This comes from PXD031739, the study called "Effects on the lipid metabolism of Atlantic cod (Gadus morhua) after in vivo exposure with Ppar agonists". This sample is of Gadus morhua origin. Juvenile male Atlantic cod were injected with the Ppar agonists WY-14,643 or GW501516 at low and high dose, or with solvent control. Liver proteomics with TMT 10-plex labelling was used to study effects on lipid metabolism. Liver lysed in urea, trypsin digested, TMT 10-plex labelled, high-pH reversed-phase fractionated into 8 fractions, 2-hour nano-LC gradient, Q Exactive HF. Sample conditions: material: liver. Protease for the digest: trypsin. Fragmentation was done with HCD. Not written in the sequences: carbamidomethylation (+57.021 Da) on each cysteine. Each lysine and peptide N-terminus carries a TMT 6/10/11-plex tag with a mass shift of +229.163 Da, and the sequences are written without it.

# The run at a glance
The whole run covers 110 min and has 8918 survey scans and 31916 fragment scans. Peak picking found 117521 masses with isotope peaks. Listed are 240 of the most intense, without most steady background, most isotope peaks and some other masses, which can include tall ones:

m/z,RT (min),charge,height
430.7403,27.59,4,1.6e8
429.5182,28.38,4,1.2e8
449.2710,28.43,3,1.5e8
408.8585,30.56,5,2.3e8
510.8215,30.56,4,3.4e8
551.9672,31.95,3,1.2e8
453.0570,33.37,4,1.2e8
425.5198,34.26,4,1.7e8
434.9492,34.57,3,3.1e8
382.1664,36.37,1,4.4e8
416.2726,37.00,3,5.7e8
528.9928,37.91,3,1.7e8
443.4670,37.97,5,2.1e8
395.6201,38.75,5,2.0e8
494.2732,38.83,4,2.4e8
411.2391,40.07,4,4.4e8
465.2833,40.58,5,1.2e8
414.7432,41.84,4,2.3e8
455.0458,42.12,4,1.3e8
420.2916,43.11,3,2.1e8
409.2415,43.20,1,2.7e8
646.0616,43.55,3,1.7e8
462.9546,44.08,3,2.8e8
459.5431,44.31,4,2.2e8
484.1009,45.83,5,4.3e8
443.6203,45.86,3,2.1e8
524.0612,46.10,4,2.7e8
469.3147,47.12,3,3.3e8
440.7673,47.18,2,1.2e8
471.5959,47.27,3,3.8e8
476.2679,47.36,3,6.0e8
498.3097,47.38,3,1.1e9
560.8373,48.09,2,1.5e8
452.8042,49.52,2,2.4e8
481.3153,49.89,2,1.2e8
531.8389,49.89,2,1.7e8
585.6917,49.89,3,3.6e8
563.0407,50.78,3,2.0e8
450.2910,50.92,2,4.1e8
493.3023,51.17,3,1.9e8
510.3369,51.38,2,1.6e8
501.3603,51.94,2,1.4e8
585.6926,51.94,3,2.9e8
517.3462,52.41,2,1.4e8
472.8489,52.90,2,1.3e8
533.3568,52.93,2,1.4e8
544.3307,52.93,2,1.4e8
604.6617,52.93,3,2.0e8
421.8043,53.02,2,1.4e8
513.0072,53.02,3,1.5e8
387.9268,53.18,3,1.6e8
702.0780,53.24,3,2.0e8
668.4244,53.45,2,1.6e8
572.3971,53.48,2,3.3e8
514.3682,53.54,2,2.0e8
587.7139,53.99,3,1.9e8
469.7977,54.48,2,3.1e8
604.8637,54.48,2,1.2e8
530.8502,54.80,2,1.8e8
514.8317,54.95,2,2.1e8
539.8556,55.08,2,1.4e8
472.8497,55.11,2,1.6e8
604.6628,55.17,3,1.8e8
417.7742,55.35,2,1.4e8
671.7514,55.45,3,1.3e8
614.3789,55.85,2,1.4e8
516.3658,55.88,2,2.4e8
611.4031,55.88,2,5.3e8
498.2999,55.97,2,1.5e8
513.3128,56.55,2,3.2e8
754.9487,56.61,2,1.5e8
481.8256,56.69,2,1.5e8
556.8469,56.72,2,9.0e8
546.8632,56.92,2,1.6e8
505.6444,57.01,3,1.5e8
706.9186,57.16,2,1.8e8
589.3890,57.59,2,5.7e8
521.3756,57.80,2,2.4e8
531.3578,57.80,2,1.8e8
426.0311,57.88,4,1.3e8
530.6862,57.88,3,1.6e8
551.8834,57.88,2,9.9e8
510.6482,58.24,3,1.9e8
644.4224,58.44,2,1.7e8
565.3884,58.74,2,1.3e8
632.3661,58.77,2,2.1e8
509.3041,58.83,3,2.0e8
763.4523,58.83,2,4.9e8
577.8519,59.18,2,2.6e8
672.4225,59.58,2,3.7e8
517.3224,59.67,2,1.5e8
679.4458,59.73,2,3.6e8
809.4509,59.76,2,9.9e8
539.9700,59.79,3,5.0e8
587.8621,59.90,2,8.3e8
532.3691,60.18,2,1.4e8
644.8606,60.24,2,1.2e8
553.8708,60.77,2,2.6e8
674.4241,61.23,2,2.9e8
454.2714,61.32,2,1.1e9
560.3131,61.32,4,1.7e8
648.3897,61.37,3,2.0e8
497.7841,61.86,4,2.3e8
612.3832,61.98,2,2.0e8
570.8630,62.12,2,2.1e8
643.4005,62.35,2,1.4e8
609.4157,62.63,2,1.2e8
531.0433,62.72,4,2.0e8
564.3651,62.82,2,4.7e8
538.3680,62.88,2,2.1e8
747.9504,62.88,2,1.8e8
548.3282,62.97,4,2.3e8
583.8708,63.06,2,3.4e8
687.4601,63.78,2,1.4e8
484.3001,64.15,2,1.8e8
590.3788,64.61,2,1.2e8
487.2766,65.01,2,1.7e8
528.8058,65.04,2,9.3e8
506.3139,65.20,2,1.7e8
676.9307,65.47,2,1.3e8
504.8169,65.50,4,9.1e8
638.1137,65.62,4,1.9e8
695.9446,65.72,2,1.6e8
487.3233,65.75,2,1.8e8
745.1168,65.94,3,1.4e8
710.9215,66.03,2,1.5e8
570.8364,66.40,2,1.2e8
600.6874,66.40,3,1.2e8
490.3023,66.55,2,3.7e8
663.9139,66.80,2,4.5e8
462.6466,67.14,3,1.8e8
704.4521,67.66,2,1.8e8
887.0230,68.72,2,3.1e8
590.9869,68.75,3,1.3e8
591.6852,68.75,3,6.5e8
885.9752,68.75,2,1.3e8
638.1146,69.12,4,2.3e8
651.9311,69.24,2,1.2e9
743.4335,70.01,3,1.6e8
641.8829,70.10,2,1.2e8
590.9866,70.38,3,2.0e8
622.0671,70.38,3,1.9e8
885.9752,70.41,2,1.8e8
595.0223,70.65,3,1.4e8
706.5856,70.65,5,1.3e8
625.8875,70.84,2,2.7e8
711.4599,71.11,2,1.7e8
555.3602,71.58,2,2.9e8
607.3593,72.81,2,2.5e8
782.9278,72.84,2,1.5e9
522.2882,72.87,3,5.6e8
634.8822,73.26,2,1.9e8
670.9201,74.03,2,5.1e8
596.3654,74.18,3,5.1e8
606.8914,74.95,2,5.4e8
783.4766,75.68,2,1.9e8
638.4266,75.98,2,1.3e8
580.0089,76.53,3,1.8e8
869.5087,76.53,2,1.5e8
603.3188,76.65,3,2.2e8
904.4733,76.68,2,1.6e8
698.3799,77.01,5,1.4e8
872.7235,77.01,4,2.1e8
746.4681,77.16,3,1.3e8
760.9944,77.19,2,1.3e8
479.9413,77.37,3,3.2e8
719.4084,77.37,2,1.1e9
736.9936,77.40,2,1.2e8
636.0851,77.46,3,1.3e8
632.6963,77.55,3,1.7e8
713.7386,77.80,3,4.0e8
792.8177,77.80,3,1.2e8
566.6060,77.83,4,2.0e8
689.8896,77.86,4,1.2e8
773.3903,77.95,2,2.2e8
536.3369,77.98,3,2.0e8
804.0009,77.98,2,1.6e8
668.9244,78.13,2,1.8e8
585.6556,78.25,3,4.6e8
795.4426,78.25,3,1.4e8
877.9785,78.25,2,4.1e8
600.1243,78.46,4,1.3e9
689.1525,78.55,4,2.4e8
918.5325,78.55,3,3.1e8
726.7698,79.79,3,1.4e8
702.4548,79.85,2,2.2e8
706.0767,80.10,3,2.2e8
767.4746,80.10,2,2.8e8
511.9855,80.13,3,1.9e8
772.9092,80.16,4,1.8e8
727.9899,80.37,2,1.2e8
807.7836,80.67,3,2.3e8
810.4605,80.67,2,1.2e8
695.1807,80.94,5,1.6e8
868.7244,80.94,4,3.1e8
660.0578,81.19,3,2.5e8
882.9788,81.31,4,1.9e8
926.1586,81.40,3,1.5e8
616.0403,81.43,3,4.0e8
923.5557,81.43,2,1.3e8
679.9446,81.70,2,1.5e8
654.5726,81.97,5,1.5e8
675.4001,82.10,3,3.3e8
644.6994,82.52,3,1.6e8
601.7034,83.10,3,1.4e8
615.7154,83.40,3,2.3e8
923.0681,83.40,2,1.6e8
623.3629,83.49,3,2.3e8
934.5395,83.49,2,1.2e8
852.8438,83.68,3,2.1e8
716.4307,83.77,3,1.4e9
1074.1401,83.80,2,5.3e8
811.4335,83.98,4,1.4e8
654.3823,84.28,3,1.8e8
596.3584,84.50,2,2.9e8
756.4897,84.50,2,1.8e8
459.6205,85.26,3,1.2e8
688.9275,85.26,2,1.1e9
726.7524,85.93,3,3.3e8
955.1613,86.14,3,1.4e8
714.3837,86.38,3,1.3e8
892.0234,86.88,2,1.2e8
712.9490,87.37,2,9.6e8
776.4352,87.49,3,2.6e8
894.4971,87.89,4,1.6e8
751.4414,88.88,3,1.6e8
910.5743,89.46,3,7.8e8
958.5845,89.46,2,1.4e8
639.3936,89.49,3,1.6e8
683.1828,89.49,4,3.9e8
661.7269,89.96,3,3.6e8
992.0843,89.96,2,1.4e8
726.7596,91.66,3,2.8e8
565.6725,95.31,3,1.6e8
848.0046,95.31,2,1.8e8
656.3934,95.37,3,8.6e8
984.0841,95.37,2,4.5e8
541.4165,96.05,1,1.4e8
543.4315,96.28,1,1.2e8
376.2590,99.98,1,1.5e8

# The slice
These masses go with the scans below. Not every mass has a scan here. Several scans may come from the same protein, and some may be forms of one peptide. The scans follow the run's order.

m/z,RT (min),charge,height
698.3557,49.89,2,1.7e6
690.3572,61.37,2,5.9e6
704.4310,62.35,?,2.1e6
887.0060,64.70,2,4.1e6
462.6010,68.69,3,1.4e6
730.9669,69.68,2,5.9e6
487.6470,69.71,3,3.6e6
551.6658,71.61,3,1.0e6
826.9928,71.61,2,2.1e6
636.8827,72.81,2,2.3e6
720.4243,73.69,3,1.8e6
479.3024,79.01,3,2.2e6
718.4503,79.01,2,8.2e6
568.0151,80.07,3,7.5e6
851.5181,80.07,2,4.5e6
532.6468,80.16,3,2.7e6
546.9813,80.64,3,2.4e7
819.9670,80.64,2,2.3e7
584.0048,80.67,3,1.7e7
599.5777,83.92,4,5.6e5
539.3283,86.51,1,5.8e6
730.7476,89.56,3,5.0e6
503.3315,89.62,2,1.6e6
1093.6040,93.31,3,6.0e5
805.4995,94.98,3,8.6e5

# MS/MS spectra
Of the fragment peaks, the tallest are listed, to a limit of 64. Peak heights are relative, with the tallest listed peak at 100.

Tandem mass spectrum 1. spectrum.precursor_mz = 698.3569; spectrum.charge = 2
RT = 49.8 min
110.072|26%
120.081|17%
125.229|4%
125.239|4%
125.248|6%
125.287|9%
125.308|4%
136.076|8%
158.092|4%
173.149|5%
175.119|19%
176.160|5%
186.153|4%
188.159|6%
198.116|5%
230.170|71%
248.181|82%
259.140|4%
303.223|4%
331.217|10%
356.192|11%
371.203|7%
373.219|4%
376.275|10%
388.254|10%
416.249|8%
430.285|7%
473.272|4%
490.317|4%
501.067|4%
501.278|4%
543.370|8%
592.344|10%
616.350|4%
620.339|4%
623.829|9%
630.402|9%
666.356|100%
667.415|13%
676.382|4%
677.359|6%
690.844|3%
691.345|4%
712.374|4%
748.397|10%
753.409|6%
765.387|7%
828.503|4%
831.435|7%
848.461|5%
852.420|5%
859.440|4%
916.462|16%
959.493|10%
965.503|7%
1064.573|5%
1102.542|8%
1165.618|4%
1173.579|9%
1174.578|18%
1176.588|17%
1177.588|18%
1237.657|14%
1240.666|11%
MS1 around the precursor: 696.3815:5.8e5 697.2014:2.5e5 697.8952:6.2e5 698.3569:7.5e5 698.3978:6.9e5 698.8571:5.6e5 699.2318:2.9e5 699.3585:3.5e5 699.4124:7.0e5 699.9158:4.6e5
Ion assignments: y1 = 175.12, y3 = 373.22, y4 = 501.28, b1 = 416.25, b2 = 473.27, b3 = 620.34, b4 = 677.36, b5 = 748.40, y1-NH3 = 158.09, y2-NH3 = 259.14, y3-NH3 = 356.19, y7-CH4SO = 712.37, y8-CH4SO = 859.44, y9-CH4SO = 916.46, b6-CH4SO = 831.44, b7-CH4SO = 959.49, b8-H2O = 1102.54, a1 = 388.25, a3 = 592.34, precursor-CH4SO^2+ = 666.36, Imm-F = 120.08, cleaved tag = 230.17
Best match: WGFGAM(+15.99)QPTR
Confidence in the match: 0.99
Protein: 7-alpha-hydroxycholest-4-en-3-one 12-alpha-hydroxylase-like (LOC115549671, A0A8C4ZS55)

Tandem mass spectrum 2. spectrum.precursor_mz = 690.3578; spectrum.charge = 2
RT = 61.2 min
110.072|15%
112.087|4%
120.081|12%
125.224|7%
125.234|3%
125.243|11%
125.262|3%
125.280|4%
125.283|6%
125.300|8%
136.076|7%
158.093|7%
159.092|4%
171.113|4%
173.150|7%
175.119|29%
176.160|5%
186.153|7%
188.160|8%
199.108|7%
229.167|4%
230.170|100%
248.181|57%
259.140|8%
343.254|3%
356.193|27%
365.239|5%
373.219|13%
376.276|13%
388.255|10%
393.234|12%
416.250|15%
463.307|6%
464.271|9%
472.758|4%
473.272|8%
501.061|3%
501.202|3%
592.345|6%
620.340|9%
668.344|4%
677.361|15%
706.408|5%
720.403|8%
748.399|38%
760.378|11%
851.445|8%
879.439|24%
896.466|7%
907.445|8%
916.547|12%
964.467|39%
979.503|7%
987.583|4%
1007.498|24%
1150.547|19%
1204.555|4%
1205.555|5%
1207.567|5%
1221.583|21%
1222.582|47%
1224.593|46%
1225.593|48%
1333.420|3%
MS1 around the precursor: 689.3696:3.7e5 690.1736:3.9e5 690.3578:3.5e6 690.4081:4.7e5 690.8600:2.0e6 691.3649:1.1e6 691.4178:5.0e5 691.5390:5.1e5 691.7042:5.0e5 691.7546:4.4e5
Against scan 1, the neutral mass is about 16.00 Da lighter. The peaks in common include scan 1's b1, b2, b3, b4, b5, y1 and y3.
Ion assignments: y1 = 175.12, y3 = 373.22, y7 = 760.38, y8 = 907.45, y9 = 964.47, b1 = 416.25, b2 = 473.27, b3 = 620.34, b4 = 677.36, b5 = 748.40, b6 = 879.44, b7 = 1007.50, y1-NH3 = 158.09, y2-NH3 = 259.14, y3-NH3 = 356.19, a1 = 388.26, a3 = 592.35, a5 = 720.40, a6 = 851.45, a7 = 979.50, Imm-R-NH3 = 112.09, Imm-F = 120.08, Imm-W = 159.09, cleaved tag = 230.17
Best match: WGFGAMQPTR
Confidence in the match: 0.99
Protein: 7-alpha-hydroxycholest-4-en-3-one 12-alpha-hydroxylase-like (LOC115549671, A0A8C4ZS55)

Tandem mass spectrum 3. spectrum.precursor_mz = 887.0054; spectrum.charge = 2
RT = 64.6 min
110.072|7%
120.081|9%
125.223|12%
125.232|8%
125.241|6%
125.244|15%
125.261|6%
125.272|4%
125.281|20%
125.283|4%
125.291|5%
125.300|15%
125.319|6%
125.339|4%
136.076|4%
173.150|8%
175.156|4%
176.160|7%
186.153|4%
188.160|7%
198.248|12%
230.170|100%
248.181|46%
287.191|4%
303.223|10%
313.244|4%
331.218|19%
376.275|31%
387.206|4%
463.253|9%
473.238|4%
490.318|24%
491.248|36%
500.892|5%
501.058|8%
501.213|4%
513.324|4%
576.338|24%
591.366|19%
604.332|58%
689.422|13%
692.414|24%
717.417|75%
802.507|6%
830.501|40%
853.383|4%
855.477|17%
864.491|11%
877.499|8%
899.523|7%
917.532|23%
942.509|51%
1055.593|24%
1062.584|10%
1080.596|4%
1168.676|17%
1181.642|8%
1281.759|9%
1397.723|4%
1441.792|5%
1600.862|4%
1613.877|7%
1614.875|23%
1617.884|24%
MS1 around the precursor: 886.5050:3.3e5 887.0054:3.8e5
Ion assignments: none made
Best match: unknown

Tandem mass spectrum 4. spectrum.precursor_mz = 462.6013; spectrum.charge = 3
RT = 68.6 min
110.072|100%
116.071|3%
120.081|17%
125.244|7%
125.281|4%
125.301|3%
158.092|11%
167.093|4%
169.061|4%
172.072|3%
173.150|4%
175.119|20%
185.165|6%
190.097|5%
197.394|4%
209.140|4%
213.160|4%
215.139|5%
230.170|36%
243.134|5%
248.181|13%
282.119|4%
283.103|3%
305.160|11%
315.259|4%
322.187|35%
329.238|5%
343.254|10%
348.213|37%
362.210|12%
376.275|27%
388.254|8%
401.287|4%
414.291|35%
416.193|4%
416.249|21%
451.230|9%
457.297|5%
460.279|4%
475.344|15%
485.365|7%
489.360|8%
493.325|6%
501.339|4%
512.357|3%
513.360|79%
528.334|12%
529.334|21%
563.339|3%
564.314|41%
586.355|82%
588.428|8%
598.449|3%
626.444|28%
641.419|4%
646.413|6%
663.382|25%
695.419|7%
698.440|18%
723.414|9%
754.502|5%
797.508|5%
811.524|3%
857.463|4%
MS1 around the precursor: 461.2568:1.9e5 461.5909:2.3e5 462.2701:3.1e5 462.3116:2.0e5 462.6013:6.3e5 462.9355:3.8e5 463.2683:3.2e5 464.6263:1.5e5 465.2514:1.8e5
Ion assignments: y1 = 175.12, y2 = 322.19, y3 = 451.23, y4 = 564.31, y5 = 663.38, y7 = 857.46, b1 = 416.25, b2 = 529.33, b3 = 586.36, b4 = 723.41, b4^2+ = 362.21, y1-NH3 = 158.09, y2-NH3 = 305.16, a1 = 388.25, a2 = 501.34, a4 = 695.42, int. VL-CO = 185.17, int. VL = 213.16, int. LE-CO = 215.14, int. LE = 243.13, Imm-H = 110.07, Imm-F = 120.08, cleaved tag = 230.17
Best match: WLGHVLEFR
Confidence in the match: 0.99
Protein: 7-alpha-hydroxycholest-4-en-3-one 12-alpha-hydroxylase-like (LOC115549671, A0A8C4ZS55)

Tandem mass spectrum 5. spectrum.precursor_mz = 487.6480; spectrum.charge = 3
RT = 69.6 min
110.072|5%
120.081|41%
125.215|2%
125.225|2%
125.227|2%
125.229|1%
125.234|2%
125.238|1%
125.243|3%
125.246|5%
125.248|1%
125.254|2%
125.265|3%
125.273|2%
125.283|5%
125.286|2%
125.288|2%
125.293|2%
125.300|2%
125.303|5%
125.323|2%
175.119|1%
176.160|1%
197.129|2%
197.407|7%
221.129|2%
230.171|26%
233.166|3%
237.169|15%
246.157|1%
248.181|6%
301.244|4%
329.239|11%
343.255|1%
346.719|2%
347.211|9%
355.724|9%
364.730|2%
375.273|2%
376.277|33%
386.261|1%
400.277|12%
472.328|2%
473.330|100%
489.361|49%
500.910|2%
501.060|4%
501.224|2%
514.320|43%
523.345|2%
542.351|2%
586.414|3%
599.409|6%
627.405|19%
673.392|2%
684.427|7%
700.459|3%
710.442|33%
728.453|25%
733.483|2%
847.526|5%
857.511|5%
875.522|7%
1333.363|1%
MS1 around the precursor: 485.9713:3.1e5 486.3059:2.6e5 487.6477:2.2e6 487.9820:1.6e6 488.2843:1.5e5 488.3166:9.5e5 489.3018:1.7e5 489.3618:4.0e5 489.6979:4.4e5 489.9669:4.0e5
Ion assignments: y1 = 376.28, y2 = 473.33, y2^2+ = 237.17, y3 = 586.41, y4 = 733.48, b1 = 329.24, b2 = 400.28, b3 = 514.32, b4 = 627.41, b5 = 728.45, b6 = 875.52, b5-H2O = 710.44, b6-H2O = 857.51, a1 = 301.24, a4 = 599.41, a5 = 700.46, a6 = 847.53, Imm-F = 120.08, cleaved tag = 230.17
Best match: VANLTFIPK
Confidence in the match: 0.99
Protein: NADH dehydrogenase [ubiquinone] 1 alpha subcomplex subunit 10, mitochondrial (ndufa10, A0A8C5FW99)

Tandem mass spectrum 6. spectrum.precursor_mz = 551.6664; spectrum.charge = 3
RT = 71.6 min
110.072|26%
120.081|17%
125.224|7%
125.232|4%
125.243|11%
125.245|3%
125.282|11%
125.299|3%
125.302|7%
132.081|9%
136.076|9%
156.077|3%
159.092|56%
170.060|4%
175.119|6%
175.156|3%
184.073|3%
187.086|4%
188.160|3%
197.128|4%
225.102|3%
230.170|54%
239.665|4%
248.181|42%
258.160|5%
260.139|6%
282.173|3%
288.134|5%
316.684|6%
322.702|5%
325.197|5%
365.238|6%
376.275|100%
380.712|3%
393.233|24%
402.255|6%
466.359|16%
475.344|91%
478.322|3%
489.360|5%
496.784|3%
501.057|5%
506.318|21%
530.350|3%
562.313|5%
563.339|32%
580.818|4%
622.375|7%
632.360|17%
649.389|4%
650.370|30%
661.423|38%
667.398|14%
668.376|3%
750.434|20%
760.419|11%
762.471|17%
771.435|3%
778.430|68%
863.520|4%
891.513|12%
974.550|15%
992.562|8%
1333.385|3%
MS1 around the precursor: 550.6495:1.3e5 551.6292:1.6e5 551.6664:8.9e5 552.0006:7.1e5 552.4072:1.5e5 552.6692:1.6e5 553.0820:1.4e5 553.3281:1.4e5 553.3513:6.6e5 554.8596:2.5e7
Ion assignments: y1 = 376.28, y2 = 475.34, y3 = 661.42, y4 = 762.47, b1 = 393.23, b2 = 506.32, b3 = 563.34, b4 = 650.37, b5 = 778.43, b6 = 891.51, b7 = 992.56, y3-NH3^2+ = 322.70, b4-H2O = 632.36, b5-H2O = 760.42, b7-H2O = 974.55, a1 = 365.24, a2 = 478.32, a4 = 622.38, a5 = 750.43, a6 = 863.52, int. TW-CO = 260.14, int. TW = 288.13, Imm-Y = 136.08, Imm-W = 159.09, cleaved tag = 230.17
Best match: YIGSQLTWVK
Confidence in the match: 0.99
Protein: C-type lectin domain-containing protein (A0A8C4ZSX5)

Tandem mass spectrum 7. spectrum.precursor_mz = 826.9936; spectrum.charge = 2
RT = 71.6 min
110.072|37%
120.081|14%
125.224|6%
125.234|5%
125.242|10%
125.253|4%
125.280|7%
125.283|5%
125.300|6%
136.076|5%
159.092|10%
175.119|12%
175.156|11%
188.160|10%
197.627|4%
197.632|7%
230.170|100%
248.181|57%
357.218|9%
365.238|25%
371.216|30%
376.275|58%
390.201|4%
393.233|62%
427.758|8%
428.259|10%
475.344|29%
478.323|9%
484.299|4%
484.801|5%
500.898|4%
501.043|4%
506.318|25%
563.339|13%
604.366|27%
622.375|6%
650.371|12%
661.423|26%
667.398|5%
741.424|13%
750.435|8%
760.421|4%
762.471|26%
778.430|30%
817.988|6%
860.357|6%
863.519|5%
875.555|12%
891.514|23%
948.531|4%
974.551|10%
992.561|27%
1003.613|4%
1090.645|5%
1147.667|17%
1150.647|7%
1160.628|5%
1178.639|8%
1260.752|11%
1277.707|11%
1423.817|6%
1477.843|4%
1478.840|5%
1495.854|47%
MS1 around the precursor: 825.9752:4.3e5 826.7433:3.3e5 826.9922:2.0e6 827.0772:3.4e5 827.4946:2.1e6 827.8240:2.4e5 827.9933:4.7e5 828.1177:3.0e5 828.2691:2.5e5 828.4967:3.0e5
The same neutral mass as scan 6, at another charge and at about the same time. Recurring here: scan 6's b4, b5, b6, b7, y1, y2, y3 and y4.
Ion assignments: y1 = 376.28, y2 = 475.34, y3 = 661.42, y4 = 762.47, y5 = 875.56, y6 = 1003.61, y7 = 1090.65, y8 = 1147.67, y9 = 1260.75, b1 = 393.23, b2 = 506.32, b3 = 563.34, b4 = 650.37, b5 = 778.43, b6 = 891.51, b7 = 992.56, b8 = 1178.64, b9 = 1277.71, b5-H2O = 760.42, b7-H2O = 974.55, b8-H2O = 1160.63, a1 = 365.24, a2 = 478.32, a4 = 622.38, a5 = 750.44, a6 = 863.52, a8 = 1150.65, precursor-H2O^2+ = 817.99, Imm-Y = 136.08, Imm-W = 159.09, cleaved tag = 230.17
Best match: YIGSQLTWVK
Confidence in the match: 0.99
Protein: C-type lectin domain-containing protein (A0A8C4ZSX5)

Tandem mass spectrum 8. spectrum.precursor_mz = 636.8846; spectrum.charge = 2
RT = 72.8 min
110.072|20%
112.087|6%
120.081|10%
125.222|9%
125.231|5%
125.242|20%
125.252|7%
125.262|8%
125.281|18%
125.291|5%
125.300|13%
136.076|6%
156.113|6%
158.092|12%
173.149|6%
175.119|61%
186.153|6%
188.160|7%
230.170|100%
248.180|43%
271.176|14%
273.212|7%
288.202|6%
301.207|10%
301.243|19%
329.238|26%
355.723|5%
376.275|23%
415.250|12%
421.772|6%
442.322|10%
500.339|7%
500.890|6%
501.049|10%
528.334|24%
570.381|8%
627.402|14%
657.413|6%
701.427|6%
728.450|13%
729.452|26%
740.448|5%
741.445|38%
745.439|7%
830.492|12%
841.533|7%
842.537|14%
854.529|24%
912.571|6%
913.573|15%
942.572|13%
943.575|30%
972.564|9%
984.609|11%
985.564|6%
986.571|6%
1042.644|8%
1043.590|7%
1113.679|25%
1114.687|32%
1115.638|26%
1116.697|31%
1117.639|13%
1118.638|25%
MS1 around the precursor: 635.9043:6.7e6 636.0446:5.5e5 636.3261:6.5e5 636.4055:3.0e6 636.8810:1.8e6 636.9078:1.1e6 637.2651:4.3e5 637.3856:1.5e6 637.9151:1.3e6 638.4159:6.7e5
Ion assignments: y1 = 175.12, y2 = 288.20, y6 = 745.44, y8 = 972.56, b1 = 301.21, b2 = 415.25, b3 = 528.33, b4 = 627.40, b5 = 741.45, b6 = 854.53, b7 = 985.56, y1-NH3 = 158.09, y2-NH3 = 271.18, a1 = 273.21, a3 = 500.34, Imm-R-NH3 = 112.09, cleaved tag = 230.17, b7 isotope = 986.57
Best match: ANIVNLMLR
Confidence in the match: 0.99
Protein: Exportin-2 (cse1l, A0A8C4ZB02)
Probably co-isolated: VLQSALAAIR (2+), giving b2 = 442.32, b3 = 570.38, b4 = 657.41, y7 = 701.43, b5 = 728.45, b6 = 841.53, b7 = 912.57, y9 = 942.57

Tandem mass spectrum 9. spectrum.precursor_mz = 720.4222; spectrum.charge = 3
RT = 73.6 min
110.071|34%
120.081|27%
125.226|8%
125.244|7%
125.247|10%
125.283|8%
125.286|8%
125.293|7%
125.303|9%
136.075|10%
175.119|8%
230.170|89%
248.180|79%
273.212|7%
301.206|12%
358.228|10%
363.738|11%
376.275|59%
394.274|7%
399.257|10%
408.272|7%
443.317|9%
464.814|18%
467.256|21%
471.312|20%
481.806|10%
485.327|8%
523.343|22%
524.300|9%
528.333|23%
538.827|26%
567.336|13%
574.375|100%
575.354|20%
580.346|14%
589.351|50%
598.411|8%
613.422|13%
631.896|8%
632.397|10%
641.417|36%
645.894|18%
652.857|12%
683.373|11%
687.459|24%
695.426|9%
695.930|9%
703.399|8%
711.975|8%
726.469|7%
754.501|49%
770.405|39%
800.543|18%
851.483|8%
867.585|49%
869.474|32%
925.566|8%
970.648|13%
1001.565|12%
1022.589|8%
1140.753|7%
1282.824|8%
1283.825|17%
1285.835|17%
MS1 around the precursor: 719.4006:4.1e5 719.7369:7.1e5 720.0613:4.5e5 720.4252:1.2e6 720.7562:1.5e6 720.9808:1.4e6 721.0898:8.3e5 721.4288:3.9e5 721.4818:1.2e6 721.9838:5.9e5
Ion assignments: y1 = 376.28, y2 = 523.34, y3 = 683.37, y4 = 770.41, y5 = 869.47, b3^2+ = 408.27, b4^2+ = 481.81, b5^2+ = 538.83, b6^2+ = 589.35, b7^2+ = 645.89, b8^2+ = 695.43, b6-H2O^2+ = 580.35, Imm-F = 120.08, cleaved tag = 230.17, b8^2+ isotope = 695.93
Best match: EKVFNTIVSCFK
Confidence in the match: 0.99
Protein: histidine--tRNA ligase (hars, A0A8C5APG9)
Probably co-isolated: AGLGILLPTK (2+), giving b2 = 358.23, b3 = 471.31, b4 = 528.33, y3 = 574.38, b5 = 641.42, y4 = 687.46, b6 = 754.50, y5 = 800.54, b7 = 867.59, y7 = 970.65, y9 = 1140.75

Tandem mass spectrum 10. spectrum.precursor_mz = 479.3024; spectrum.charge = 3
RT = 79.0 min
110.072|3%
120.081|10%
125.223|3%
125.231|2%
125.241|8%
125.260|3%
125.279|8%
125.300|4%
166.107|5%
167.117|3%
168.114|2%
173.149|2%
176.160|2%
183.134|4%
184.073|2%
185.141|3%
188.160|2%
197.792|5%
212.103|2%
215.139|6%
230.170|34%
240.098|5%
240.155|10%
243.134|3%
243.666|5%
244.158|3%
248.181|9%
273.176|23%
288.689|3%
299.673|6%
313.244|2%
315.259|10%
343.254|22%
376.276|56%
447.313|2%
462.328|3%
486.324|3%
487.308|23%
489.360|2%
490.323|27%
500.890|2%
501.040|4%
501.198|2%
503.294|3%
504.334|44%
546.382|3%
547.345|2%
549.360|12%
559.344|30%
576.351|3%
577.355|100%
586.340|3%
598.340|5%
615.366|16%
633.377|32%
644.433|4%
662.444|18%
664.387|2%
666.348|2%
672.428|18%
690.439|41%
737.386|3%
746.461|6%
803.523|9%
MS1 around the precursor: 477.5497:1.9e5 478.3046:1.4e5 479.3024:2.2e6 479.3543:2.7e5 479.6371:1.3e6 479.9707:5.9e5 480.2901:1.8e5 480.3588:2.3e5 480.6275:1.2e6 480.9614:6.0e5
Ion assignments: y1 = 376.28, y2 = 504.33, y3 = 633.38, y4 = 746.46, b1 = 343.25, b2 = 490.32, b3 = 577.36, b4 = 690.44, b5 = 803.52, y2-H2O = 486.32, y2-NH3 = 487.31, y2-NH3^2+ = 244.16, y3-H2O = 615.37, b3-H2O = 559.34, b4-H2O = 672.43, a1 = 315.26, a2 = 462.33, a3 = 549.36, a4 = 662.44, int. LE-CO = 215.14, int. LE = 243.13, Imm-F = 120.08, cleaved tag = 230.17
Best match: IFSILEQK
Confidence in the match: 0.99
Protein: histidine--tRNA ligase (hars, A0A8C5APG9)

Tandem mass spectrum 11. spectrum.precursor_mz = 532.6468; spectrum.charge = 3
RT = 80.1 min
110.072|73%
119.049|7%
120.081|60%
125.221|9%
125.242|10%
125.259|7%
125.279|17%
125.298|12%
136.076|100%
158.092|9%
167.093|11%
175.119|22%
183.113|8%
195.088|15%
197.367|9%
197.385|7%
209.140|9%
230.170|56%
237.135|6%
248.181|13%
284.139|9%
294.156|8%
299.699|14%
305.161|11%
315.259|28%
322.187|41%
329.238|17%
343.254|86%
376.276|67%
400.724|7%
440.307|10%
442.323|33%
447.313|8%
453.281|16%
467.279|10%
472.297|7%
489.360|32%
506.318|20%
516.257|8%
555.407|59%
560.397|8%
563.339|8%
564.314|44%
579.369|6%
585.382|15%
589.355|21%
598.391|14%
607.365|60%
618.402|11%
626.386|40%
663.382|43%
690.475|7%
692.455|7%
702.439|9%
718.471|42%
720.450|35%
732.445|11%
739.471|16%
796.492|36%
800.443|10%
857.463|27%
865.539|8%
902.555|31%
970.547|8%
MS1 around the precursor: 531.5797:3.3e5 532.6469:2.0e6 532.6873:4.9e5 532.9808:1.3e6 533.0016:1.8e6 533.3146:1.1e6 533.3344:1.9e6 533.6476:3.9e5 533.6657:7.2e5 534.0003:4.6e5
Compared with scan 4, this peptide measures about 210.14 Da heavier. The peaks in common include that scan's y1, y2, y4, y5 and y7. Moved by the same mass, divided by the ion's charge: scan 4's b1 to 626.39 (b3 here), b2 to 739.47 (b4 here), b3 to 796.49 (b5 here), b4^2+ to 467.28 (b6^2+ here).
Ion assignments: y1 = 175.12, y2 = 322.19, y4 = 564.31, y5 = 663.38, y6 = 800.44, y6^2+ = 400.72, y7 = 857.46, y8 = 970.55, b1 = 343.25, b2 = 440.31, b3 = 626.39, b4 = 739.47, b5 = 796.49, b6^2+ = 467.28, y1-NH3 = 158.09, y2-NH3 = 305.16, a1 = 315.26, a3 = 598.39, int. GH-CO = 167.09, int. GH = 195.09, int. HV-CO = 209.14, int. HV = 237.14, int. PW = 284.14, int. GHV = 294.16, Imm-H = 110.07, Imm-F = 120.08, cleaved tag = 230.17
Best match: IPWLGHVLEFR
Confidence in the match: 0.99
Protein: 7-alpha-hydroxycholest-4-en-3-one 12-alpha-hydroxylase-like (LOC115549671, A0A8C4ZS55)

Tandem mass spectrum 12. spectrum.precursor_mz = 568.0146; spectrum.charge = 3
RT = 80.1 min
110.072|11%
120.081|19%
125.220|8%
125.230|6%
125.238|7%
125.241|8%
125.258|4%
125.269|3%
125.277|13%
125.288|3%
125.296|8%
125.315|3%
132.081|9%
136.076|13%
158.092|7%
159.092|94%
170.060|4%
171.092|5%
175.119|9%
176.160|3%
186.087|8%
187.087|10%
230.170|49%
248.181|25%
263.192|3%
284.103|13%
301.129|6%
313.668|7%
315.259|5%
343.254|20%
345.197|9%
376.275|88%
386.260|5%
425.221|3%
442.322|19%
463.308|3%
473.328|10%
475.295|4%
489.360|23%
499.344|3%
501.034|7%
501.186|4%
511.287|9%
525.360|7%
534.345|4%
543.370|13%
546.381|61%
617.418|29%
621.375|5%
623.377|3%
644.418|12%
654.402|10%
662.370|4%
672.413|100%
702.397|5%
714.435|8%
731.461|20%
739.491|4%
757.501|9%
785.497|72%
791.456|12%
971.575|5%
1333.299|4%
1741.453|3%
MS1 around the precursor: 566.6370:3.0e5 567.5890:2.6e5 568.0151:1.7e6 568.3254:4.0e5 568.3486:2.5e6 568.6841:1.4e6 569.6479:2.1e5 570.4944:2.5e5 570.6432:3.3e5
Ion assignments: y1 = 376.28, y2 = 489.36, y3 = 546.38, y4 = 617.42, y5 = 731.46, b1 = 343.25, b2 = 442.32, b3 = 543.37, b4 = 672.41, b5 = 785.50, b6 = 971.58, y5-NH3 = 714.44, b3-H2O = 525.36, b4-H2O = 654.40, a1 = 315.26, a4 = 644.42, a5 = 757.50, int. NA-CO = 158.09, int. NA = 186.09, int. WN = 301.13, Imm-W = 159.09, cleaved tag = 230.17
Best match: LVTELWNAGIK
Confidence in the match: 0.99
Protein: histidine--tRNA ligase (hars, A0A8C5APG9)

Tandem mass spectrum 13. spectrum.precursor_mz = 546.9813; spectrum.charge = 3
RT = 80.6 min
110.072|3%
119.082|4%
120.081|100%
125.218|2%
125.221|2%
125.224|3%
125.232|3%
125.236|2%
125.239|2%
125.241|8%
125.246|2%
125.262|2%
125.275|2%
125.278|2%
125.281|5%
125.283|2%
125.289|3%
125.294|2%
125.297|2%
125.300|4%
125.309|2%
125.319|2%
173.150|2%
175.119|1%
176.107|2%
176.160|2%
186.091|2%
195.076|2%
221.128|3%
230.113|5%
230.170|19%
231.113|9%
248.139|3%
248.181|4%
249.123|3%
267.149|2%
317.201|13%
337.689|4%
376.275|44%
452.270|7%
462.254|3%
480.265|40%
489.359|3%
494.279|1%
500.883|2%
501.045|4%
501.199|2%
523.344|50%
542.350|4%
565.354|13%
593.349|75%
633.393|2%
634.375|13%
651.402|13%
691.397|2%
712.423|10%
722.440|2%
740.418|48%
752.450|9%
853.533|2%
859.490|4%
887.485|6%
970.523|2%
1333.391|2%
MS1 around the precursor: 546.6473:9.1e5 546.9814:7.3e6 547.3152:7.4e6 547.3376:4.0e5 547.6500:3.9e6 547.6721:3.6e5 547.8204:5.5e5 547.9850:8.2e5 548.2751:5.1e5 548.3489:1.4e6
Ion assignments: y1 = 376.28, y2 = 523.34, y3 = 651.40, y4 = 752.45, b1 = 317.20, b2 = 480.27, b3 = 593.35, b4 = 740.42, b5 = 887.49, y3-H2O = 633.39, y3-NH3 = 634.38, b2-H2O = 462.25, b6-H2O = 970.52, a2 = 452.27, a3 = 565.35, a4 = 712.42, a5 = 859.49, int. FT-CO = 221.13, int. TQ = 230.11, int. FT-H2O = 231.11, int. FT = 249.12, Imm-F = 120.08, cleaved tag = 230.17
Best match: SYLFFTQFK
Confidence in the match: 0.99
Protein: Myeloid-derived growth factor (A0A8C5AA49)

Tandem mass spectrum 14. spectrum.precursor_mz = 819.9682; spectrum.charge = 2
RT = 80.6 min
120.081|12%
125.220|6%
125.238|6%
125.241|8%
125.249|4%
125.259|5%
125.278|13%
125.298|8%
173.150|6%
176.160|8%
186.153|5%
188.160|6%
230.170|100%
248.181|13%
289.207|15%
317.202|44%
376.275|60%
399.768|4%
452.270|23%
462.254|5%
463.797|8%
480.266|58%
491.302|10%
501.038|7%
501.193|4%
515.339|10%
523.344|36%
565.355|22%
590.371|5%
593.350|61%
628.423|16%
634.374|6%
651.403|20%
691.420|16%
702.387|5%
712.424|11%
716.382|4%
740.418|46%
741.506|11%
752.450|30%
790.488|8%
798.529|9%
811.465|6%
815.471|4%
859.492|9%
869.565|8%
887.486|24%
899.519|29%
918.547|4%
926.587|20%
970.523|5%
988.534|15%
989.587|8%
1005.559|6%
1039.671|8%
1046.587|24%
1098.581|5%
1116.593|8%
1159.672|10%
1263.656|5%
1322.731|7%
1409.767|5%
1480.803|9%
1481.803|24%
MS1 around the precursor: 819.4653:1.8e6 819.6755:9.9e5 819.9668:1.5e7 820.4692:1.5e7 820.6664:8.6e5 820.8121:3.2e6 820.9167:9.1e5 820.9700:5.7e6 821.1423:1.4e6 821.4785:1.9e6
Same neutral mass as scan 13, at another charge and at about the same time. The peaks in common include that scan's b2, b3, b4, b5, y1, y2, y3 and y4.
Ion assignments: y1 = 376.28, y2 = 523.34, y3 = 651.40, y4 = 752.45, y5 = 899.52, y6 = 1046.59, y7 = 1159.67, y8 = 1322.73, b1 = 317.20, b2 = 480.27, b3 = 593.35, b4 = 740.42, b5 = 887.49, b6 = 988.53, b7 = 1116.59, b8 = 1263.66, y3-NH3 = 634.37, b2-H2O = 462.25, b6-H2O = 970.52, b7-H2O = 1098.58, a1 = 289.21, a2 = 452.27, a3 = 565.36, a4 = 712.42, a5 = 859.49, Imm-F = 120.08, cleaved tag = 230.17
Best match: SYLFFTQFK
Confidence in the match: 0.99
Protein: Myeloid-derived growth factor (A0A8C5AA49)

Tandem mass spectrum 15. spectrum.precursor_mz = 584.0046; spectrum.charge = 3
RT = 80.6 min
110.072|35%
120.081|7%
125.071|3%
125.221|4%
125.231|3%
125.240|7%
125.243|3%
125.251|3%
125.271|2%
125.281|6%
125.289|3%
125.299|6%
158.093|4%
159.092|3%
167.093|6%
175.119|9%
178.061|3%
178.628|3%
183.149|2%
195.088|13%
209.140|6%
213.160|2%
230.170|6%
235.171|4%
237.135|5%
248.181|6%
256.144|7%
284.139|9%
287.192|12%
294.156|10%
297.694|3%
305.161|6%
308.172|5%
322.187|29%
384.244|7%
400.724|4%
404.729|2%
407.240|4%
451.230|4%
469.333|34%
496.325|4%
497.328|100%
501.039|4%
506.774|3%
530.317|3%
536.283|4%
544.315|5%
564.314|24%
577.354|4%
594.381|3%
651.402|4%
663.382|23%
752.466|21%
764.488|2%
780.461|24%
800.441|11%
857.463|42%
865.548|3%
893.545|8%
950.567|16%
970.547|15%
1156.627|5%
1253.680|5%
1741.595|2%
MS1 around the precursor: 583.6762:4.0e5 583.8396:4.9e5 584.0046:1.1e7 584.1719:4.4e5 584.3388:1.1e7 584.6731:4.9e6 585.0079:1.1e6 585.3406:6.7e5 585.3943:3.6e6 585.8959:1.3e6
Compared with scan 11, this peptide measures about 154.07 Da heavier. Shared peaks include that scan's y1, y2, y4, y5, y6, y6^2+, y7 and y8. Shifted by that mass: scan 11's b1 to 497.33 (b3 here), b2 to 594.38 (b4 here), b3 to 780.46 (b5 here), b4 to 893.55 (b6 here), b5 to 950.57 (b7 here).
Ion assignments: y1 = 175.12, y2 = 322.19, y3 = 451.23, y4 = 564.31, y5 = 663.38, y6 = 800.44, y6^2+ = 400.72, y7 = 857.46, y8 = 970.55, y9 = 1156.63, y10 = 1253.68, b1 = 287.19, b2 = 384.24, b3 = 497.33, b4 = 594.38, b5 = 780.46, b6 = 893.55, b7 = 950.57, b8^2+ = 544.32, y1-NH3 = 158.09, y2-NH3 = 305.16, a3 = 469.33, a5 = 752.47, a6 = 865.55, int. GH-CO = 167.09, int. GH = 195.09, int. HV-CO = 209.14, int. VL = 213.16, int. HV = 237.14, int. PW-CO = 256.14, int. PW = 284.14, int. GHV = 294.16, int. LGH = 308.17, int. LGHV = 407.24, Imm-H = 110.07, Imm-F = 120.08, Imm-W = 159.09, cleaved tag = 230.17
Best match: GPIPWLGHVLEFR
Confidence in the match: 0.99
Protein: 7-alpha-hydroxycholest-4-en-3-one 12-alpha-hydroxylase-like (LOC115549671, A0A8C4ZS55)

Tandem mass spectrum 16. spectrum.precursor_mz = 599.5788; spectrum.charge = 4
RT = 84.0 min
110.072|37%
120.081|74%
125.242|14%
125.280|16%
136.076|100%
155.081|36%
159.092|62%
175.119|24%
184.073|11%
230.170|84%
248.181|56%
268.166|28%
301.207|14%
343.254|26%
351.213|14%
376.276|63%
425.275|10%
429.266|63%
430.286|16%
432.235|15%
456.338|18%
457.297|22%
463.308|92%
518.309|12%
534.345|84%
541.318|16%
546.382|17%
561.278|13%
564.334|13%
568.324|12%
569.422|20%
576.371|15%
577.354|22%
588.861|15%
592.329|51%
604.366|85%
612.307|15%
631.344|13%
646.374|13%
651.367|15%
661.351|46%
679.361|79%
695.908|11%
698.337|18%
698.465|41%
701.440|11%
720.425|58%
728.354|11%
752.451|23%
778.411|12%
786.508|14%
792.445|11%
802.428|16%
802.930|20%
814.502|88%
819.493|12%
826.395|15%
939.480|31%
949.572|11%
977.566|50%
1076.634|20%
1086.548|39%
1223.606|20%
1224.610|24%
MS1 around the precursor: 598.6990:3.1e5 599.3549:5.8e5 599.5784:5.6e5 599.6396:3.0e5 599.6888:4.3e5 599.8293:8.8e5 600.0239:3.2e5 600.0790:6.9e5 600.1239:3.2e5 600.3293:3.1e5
Ion assignments: y1 = 175.12, y3 = 432.24, y4 = 561.28, y5 = 698.34, y6 = 826.40, y7 = 939.48, y8 = 1086.55, y9 = 1223.61, y9^2+ = 612.31, y13^2+ = 802.43, b1 = 301.21, b2 = 429.27, b3 = 592.33, b4 = 679.36, b5 = 792.45, b4-H2O = 661.35, b10-H2O^2+ = 646.37, a3 = 564.33, a4 = 651.37, int. IPG = 268.17, int. PGILH = 518.31, Imm-H = 110.07, Imm-F = 120.08, Imm-Y = 136.08, Imm-W = 159.09, cleaved tag = 230.17, y13^2+ isotope = 802.93, y9 isotope = 1224.61
Best match: AQYSIPGILHFLQHEWAR
Confidence in the match: 0.99
Protein: Striatin (STRN, A0A8C4ZQQ3)

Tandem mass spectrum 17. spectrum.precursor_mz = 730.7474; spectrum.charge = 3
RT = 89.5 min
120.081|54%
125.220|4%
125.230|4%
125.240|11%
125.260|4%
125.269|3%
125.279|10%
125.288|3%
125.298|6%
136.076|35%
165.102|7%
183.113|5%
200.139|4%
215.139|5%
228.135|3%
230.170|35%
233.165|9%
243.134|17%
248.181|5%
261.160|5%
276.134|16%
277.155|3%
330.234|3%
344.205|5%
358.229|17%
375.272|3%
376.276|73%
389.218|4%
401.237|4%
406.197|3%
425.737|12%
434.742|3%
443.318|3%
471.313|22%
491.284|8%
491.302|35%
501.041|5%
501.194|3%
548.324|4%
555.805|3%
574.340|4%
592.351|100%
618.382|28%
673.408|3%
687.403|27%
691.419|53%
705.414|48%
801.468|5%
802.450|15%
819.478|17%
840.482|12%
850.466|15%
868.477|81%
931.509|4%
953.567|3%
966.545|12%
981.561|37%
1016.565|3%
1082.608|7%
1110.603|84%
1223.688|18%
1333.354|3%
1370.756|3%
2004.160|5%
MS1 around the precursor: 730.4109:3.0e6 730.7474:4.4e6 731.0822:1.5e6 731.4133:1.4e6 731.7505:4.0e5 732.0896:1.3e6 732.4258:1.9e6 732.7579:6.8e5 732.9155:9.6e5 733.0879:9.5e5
Ion assignments: y1 = 376.28, y2 = 491.30, y3 = 592.35, y4 = 691.42, y5 = 819.48, y6 = 966.55, b1 = 358.23, b2 = 471.31, b3 = 618.38, b4 = 705.41, b5 = 868.48, b6 = 981.56, b7 = 1110.60, b8 = 1223.69, b9 = 1370.76, y3-H2O = 574.34, y4-H2O = 673.41, y5-H2O = 801.47, y5-NH3 = 802.45, y5-H2O^2+ = 401.24, b4-H2O = 687.40, b5-H2O = 850.47, a1 = 330.23, a2 = 443.32, a5 = 840.48, a6 = 953.57, a7 = 1082.61, int. QV-CO = 200.14, int. LE-CO = 215.14, int. QV = 228.14, int. LF-CO = 233.17, int. LE = 243.13, int. LF = 261.16, int. FQ = 276.13, int. YL = 277.16, int. LFQ = 389.22, int. YLE = 406.20, Imm-F = 120.08, Imm-Y = 136.08, cleaved tag = 230.17
Best match: QLFSYLELFQVTDK via the M+1 peak
Confidence in the match: 0.99
Protein: histidine--tRNA ligase (hars, A0A8C5APG9)

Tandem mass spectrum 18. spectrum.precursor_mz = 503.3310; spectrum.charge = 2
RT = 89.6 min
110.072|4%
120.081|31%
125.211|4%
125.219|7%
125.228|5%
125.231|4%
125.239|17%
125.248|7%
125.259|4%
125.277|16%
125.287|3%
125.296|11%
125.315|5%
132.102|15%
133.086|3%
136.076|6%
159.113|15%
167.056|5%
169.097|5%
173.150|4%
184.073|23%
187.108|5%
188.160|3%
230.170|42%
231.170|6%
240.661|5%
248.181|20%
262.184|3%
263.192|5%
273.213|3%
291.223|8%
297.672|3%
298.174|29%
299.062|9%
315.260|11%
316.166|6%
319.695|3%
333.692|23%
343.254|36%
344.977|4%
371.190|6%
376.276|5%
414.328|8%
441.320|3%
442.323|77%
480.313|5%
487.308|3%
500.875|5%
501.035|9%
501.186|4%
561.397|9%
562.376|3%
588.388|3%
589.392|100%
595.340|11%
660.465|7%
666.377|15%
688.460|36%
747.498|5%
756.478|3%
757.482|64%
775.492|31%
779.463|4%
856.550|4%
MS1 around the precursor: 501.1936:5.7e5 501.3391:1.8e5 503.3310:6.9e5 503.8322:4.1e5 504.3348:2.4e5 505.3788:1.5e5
Ion assignments: y1 = 132.10, y2 = 231.17, b1 = 343.25, b2 = 442.32, b3 = 589.39, b4 = 688.46, b5 = 775.49, b5-H2O = 757.48, b6-H2O = 856.55, a1 = 315.26, a2 = 414.33, a3 = 561.40, a4 = 660.47, a5 = 747.50, int. VS-CO = 159.11, int. VS-H2O = 169.10, int. VS = 187.11, Imm-F = 120.08, cleaved tag = 230.17
Best match: LVFVSVI
Confidence in the match: 0.80
Protein: MARVEL domain-containing protein (A0A8C5ALG6), if the peptide is right

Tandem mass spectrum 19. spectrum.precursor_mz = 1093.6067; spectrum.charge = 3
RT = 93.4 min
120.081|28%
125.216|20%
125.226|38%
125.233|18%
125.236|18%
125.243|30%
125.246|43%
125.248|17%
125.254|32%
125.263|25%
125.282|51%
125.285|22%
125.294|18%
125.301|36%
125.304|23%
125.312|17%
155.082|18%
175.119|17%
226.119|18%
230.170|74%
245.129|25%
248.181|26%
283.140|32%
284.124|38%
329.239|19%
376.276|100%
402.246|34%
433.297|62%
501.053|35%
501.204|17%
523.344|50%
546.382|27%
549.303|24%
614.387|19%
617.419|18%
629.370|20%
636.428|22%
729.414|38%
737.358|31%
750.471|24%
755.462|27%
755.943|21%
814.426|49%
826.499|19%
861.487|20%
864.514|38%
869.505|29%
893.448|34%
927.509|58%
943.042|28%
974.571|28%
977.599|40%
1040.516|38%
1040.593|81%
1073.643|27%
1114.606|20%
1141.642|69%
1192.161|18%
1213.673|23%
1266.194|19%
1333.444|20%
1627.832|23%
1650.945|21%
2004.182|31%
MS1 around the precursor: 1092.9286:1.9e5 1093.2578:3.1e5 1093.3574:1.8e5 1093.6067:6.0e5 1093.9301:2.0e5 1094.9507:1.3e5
Ion assignments: y1 = 376.28, y2 = 523.34, y3 = 636.43, y4 = 750.47, y5 = 864.51, y6 = 977.60, y12 = 1650.95, y13^2+ = 861.49, b6 = 814.43, b7 = 927.51, b8 = 1040.59, b9 = 1141.64, int. PGE = 284.12, Imm-F = 120.08, cleaved tag = 230.17
Best match: GPNNTTLITPGEMAPFTSQLLNNLFK via the M+2 peak
Confidence in the match: 0.90
Protein: Exportin-2 (cse1l, A0A8C4ZB02)

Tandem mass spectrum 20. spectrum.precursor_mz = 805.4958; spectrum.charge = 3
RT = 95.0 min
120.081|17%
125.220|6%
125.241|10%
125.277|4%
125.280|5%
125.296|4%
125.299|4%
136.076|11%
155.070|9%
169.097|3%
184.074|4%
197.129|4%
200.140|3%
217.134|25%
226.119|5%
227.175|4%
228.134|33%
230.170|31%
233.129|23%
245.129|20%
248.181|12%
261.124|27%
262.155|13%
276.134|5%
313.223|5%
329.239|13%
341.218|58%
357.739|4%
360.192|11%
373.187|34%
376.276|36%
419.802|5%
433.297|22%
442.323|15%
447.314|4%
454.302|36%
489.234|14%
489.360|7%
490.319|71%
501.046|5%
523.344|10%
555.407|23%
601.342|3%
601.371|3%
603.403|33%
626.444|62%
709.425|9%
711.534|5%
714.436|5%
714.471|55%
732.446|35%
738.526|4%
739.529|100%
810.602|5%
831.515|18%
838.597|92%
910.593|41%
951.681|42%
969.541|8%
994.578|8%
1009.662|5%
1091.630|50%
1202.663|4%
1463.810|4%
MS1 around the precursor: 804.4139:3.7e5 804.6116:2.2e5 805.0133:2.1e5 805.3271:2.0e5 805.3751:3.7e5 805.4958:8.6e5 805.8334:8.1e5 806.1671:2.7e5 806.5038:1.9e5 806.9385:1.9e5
Ion assignments: y1 = 376.28, y2 = 433.30, y3 = 490.32, y4 = 603.40, y5 = 732.45, y6 = 831.52, y7 = 994.58, y8 = 1091.63, y11 = 1463.81, b1 = 329.24, b2 = 442.32, b3 = 555.41, b4 = 626.44, b5 = 739.53, b6 = 838.60, b7 = 951.68, y5-H2O = 714.44, y9-NH3 = 1202.66, y9-H2O^2+ = 601.34, a5 = 711.53, a6 = 810.60, int. PF-CO = 217.13, int. QP = 226.12, int. IL = 227.18, int. IGG = 228.13, int. PY-CO = 233.13, int. PF = 245.13, int. PY = 261.12, int. FQ = 276.13, int. PYV = 360.19, int. PFQ = 373.19, int. PYVE = 489.23, Imm-F = 120.08, Imm-Y = 136.08, cleaved tag = 230.17
Best match: VILALVLPFQPYVEIGGK
Confidence in the match: 0.99
Protein: Methyltransferase-like protein 9 (mettl9, A0A8C4ZAN0)

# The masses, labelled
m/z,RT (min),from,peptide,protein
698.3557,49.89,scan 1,WGFGAM(+15.99)QPTR,7-alpha-hydroxycholest-4-en-3-one 12-alpha-hydroxylase-like (A0A8C4ZS55)
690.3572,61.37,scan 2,WGFGAMQPTR,7-alpha-hydroxycholest-4-en-3-one 12-alpha-hydroxylase-like (A0A8C4ZS55)
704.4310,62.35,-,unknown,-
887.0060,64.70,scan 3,unknown,-
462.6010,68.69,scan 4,WLGHVLEFR,7-alpha-hydroxycholest-4-en-3-one 12-alpha-hydroxylase-like (A0A8C4ZS55)
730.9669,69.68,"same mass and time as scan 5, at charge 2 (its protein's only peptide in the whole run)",VANLTFIPK,ndufa10 (rests on one peptide)
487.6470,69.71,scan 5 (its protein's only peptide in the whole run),VANLTFIPK,ndufa10 (rests on one peptide)
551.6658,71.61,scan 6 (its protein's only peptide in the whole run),YIGSQLTWVK,C-type lectin domain-containing protein (A0A8C4ZSX5) (rests on one peptide)
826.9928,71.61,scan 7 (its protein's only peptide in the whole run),YIGSQLTWVK,C-type lectin domain-containing protein (A0A8C4ZSX5) (rests on one peptide)
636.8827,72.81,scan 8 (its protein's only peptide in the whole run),ANIVNLMLR,cse1l (rests on one peptide)
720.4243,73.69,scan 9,EKVFNTIVSCFK,hars
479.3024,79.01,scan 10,IFSILEQK,hars
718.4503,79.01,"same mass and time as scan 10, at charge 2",IFSILEQK,hars
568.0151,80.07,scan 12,LVTELWNAGIK,hars
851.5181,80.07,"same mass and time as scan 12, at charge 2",LVTELWNAGIK,hars
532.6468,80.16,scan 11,IPWLGHVLEFR,7-alpha-hydroxycholest-4-en-3-one 12-alpha-hydroxylase-like (A0A8C4ZS55)
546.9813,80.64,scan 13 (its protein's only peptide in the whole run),SYLFFTQFK,Myeloid-derived growth factor (A0A8C5AA49) (rests on one peptide)
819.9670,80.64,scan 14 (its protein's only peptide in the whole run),SYLFFTQFK,Myeloid-derived growth factor (A0A8C5AA49) (rests on one peptide)
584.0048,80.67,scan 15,GPIPWLGHVLEFR,7-alpha-hydroxycholest-4-en-3-one 12-alpha-hydroxylase-like (A0A8C4ZS55)
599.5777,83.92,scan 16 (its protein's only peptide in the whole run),AQYSIPGILHFLQHEWAR,STRN (rests on one peptide)
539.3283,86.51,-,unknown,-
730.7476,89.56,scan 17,QLFSYLELFQVTDK via the M+1 peak,hars
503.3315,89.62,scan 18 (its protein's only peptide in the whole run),LVFVSVI (uncertain),"MARVEL domain-containing protein (A0A8C5ALG6), if the peptide is right (rests on one peptide)"
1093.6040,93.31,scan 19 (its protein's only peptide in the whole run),GPNNTTLITPGEMAPFTSQLLNNLFK via the M+2 peak,cse1l (rests on one peptide)
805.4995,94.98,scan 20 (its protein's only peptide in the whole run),VILALVLPFQPYVEIGGK,mettl9 (rests on one peptide)

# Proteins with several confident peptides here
- Scans 1, 2, 4, 11 and 15: 4 peptides of 7-alpha-hydroxycholest-4-en-3-one 12-alpha-hydroxylase-like (LOC115549671, A0A8C4ZS55). These scans cover residues 38-50 and 492-501 of its 511 residues.
- Scans 8 and 19: 2 peptides of Exportin-2 (cse1l, A0A8C4ZB02). These scans cover residues 144-152 and 584-609 of its 1021 residues.
- Scans 9, 10, 12 and 17: 4 peptides of histidine--tRNA ligase (hars, A0A8C5APG9). These scans cover residues 80-91, 310-323, 407-414 and 443-453 of its 524 residues.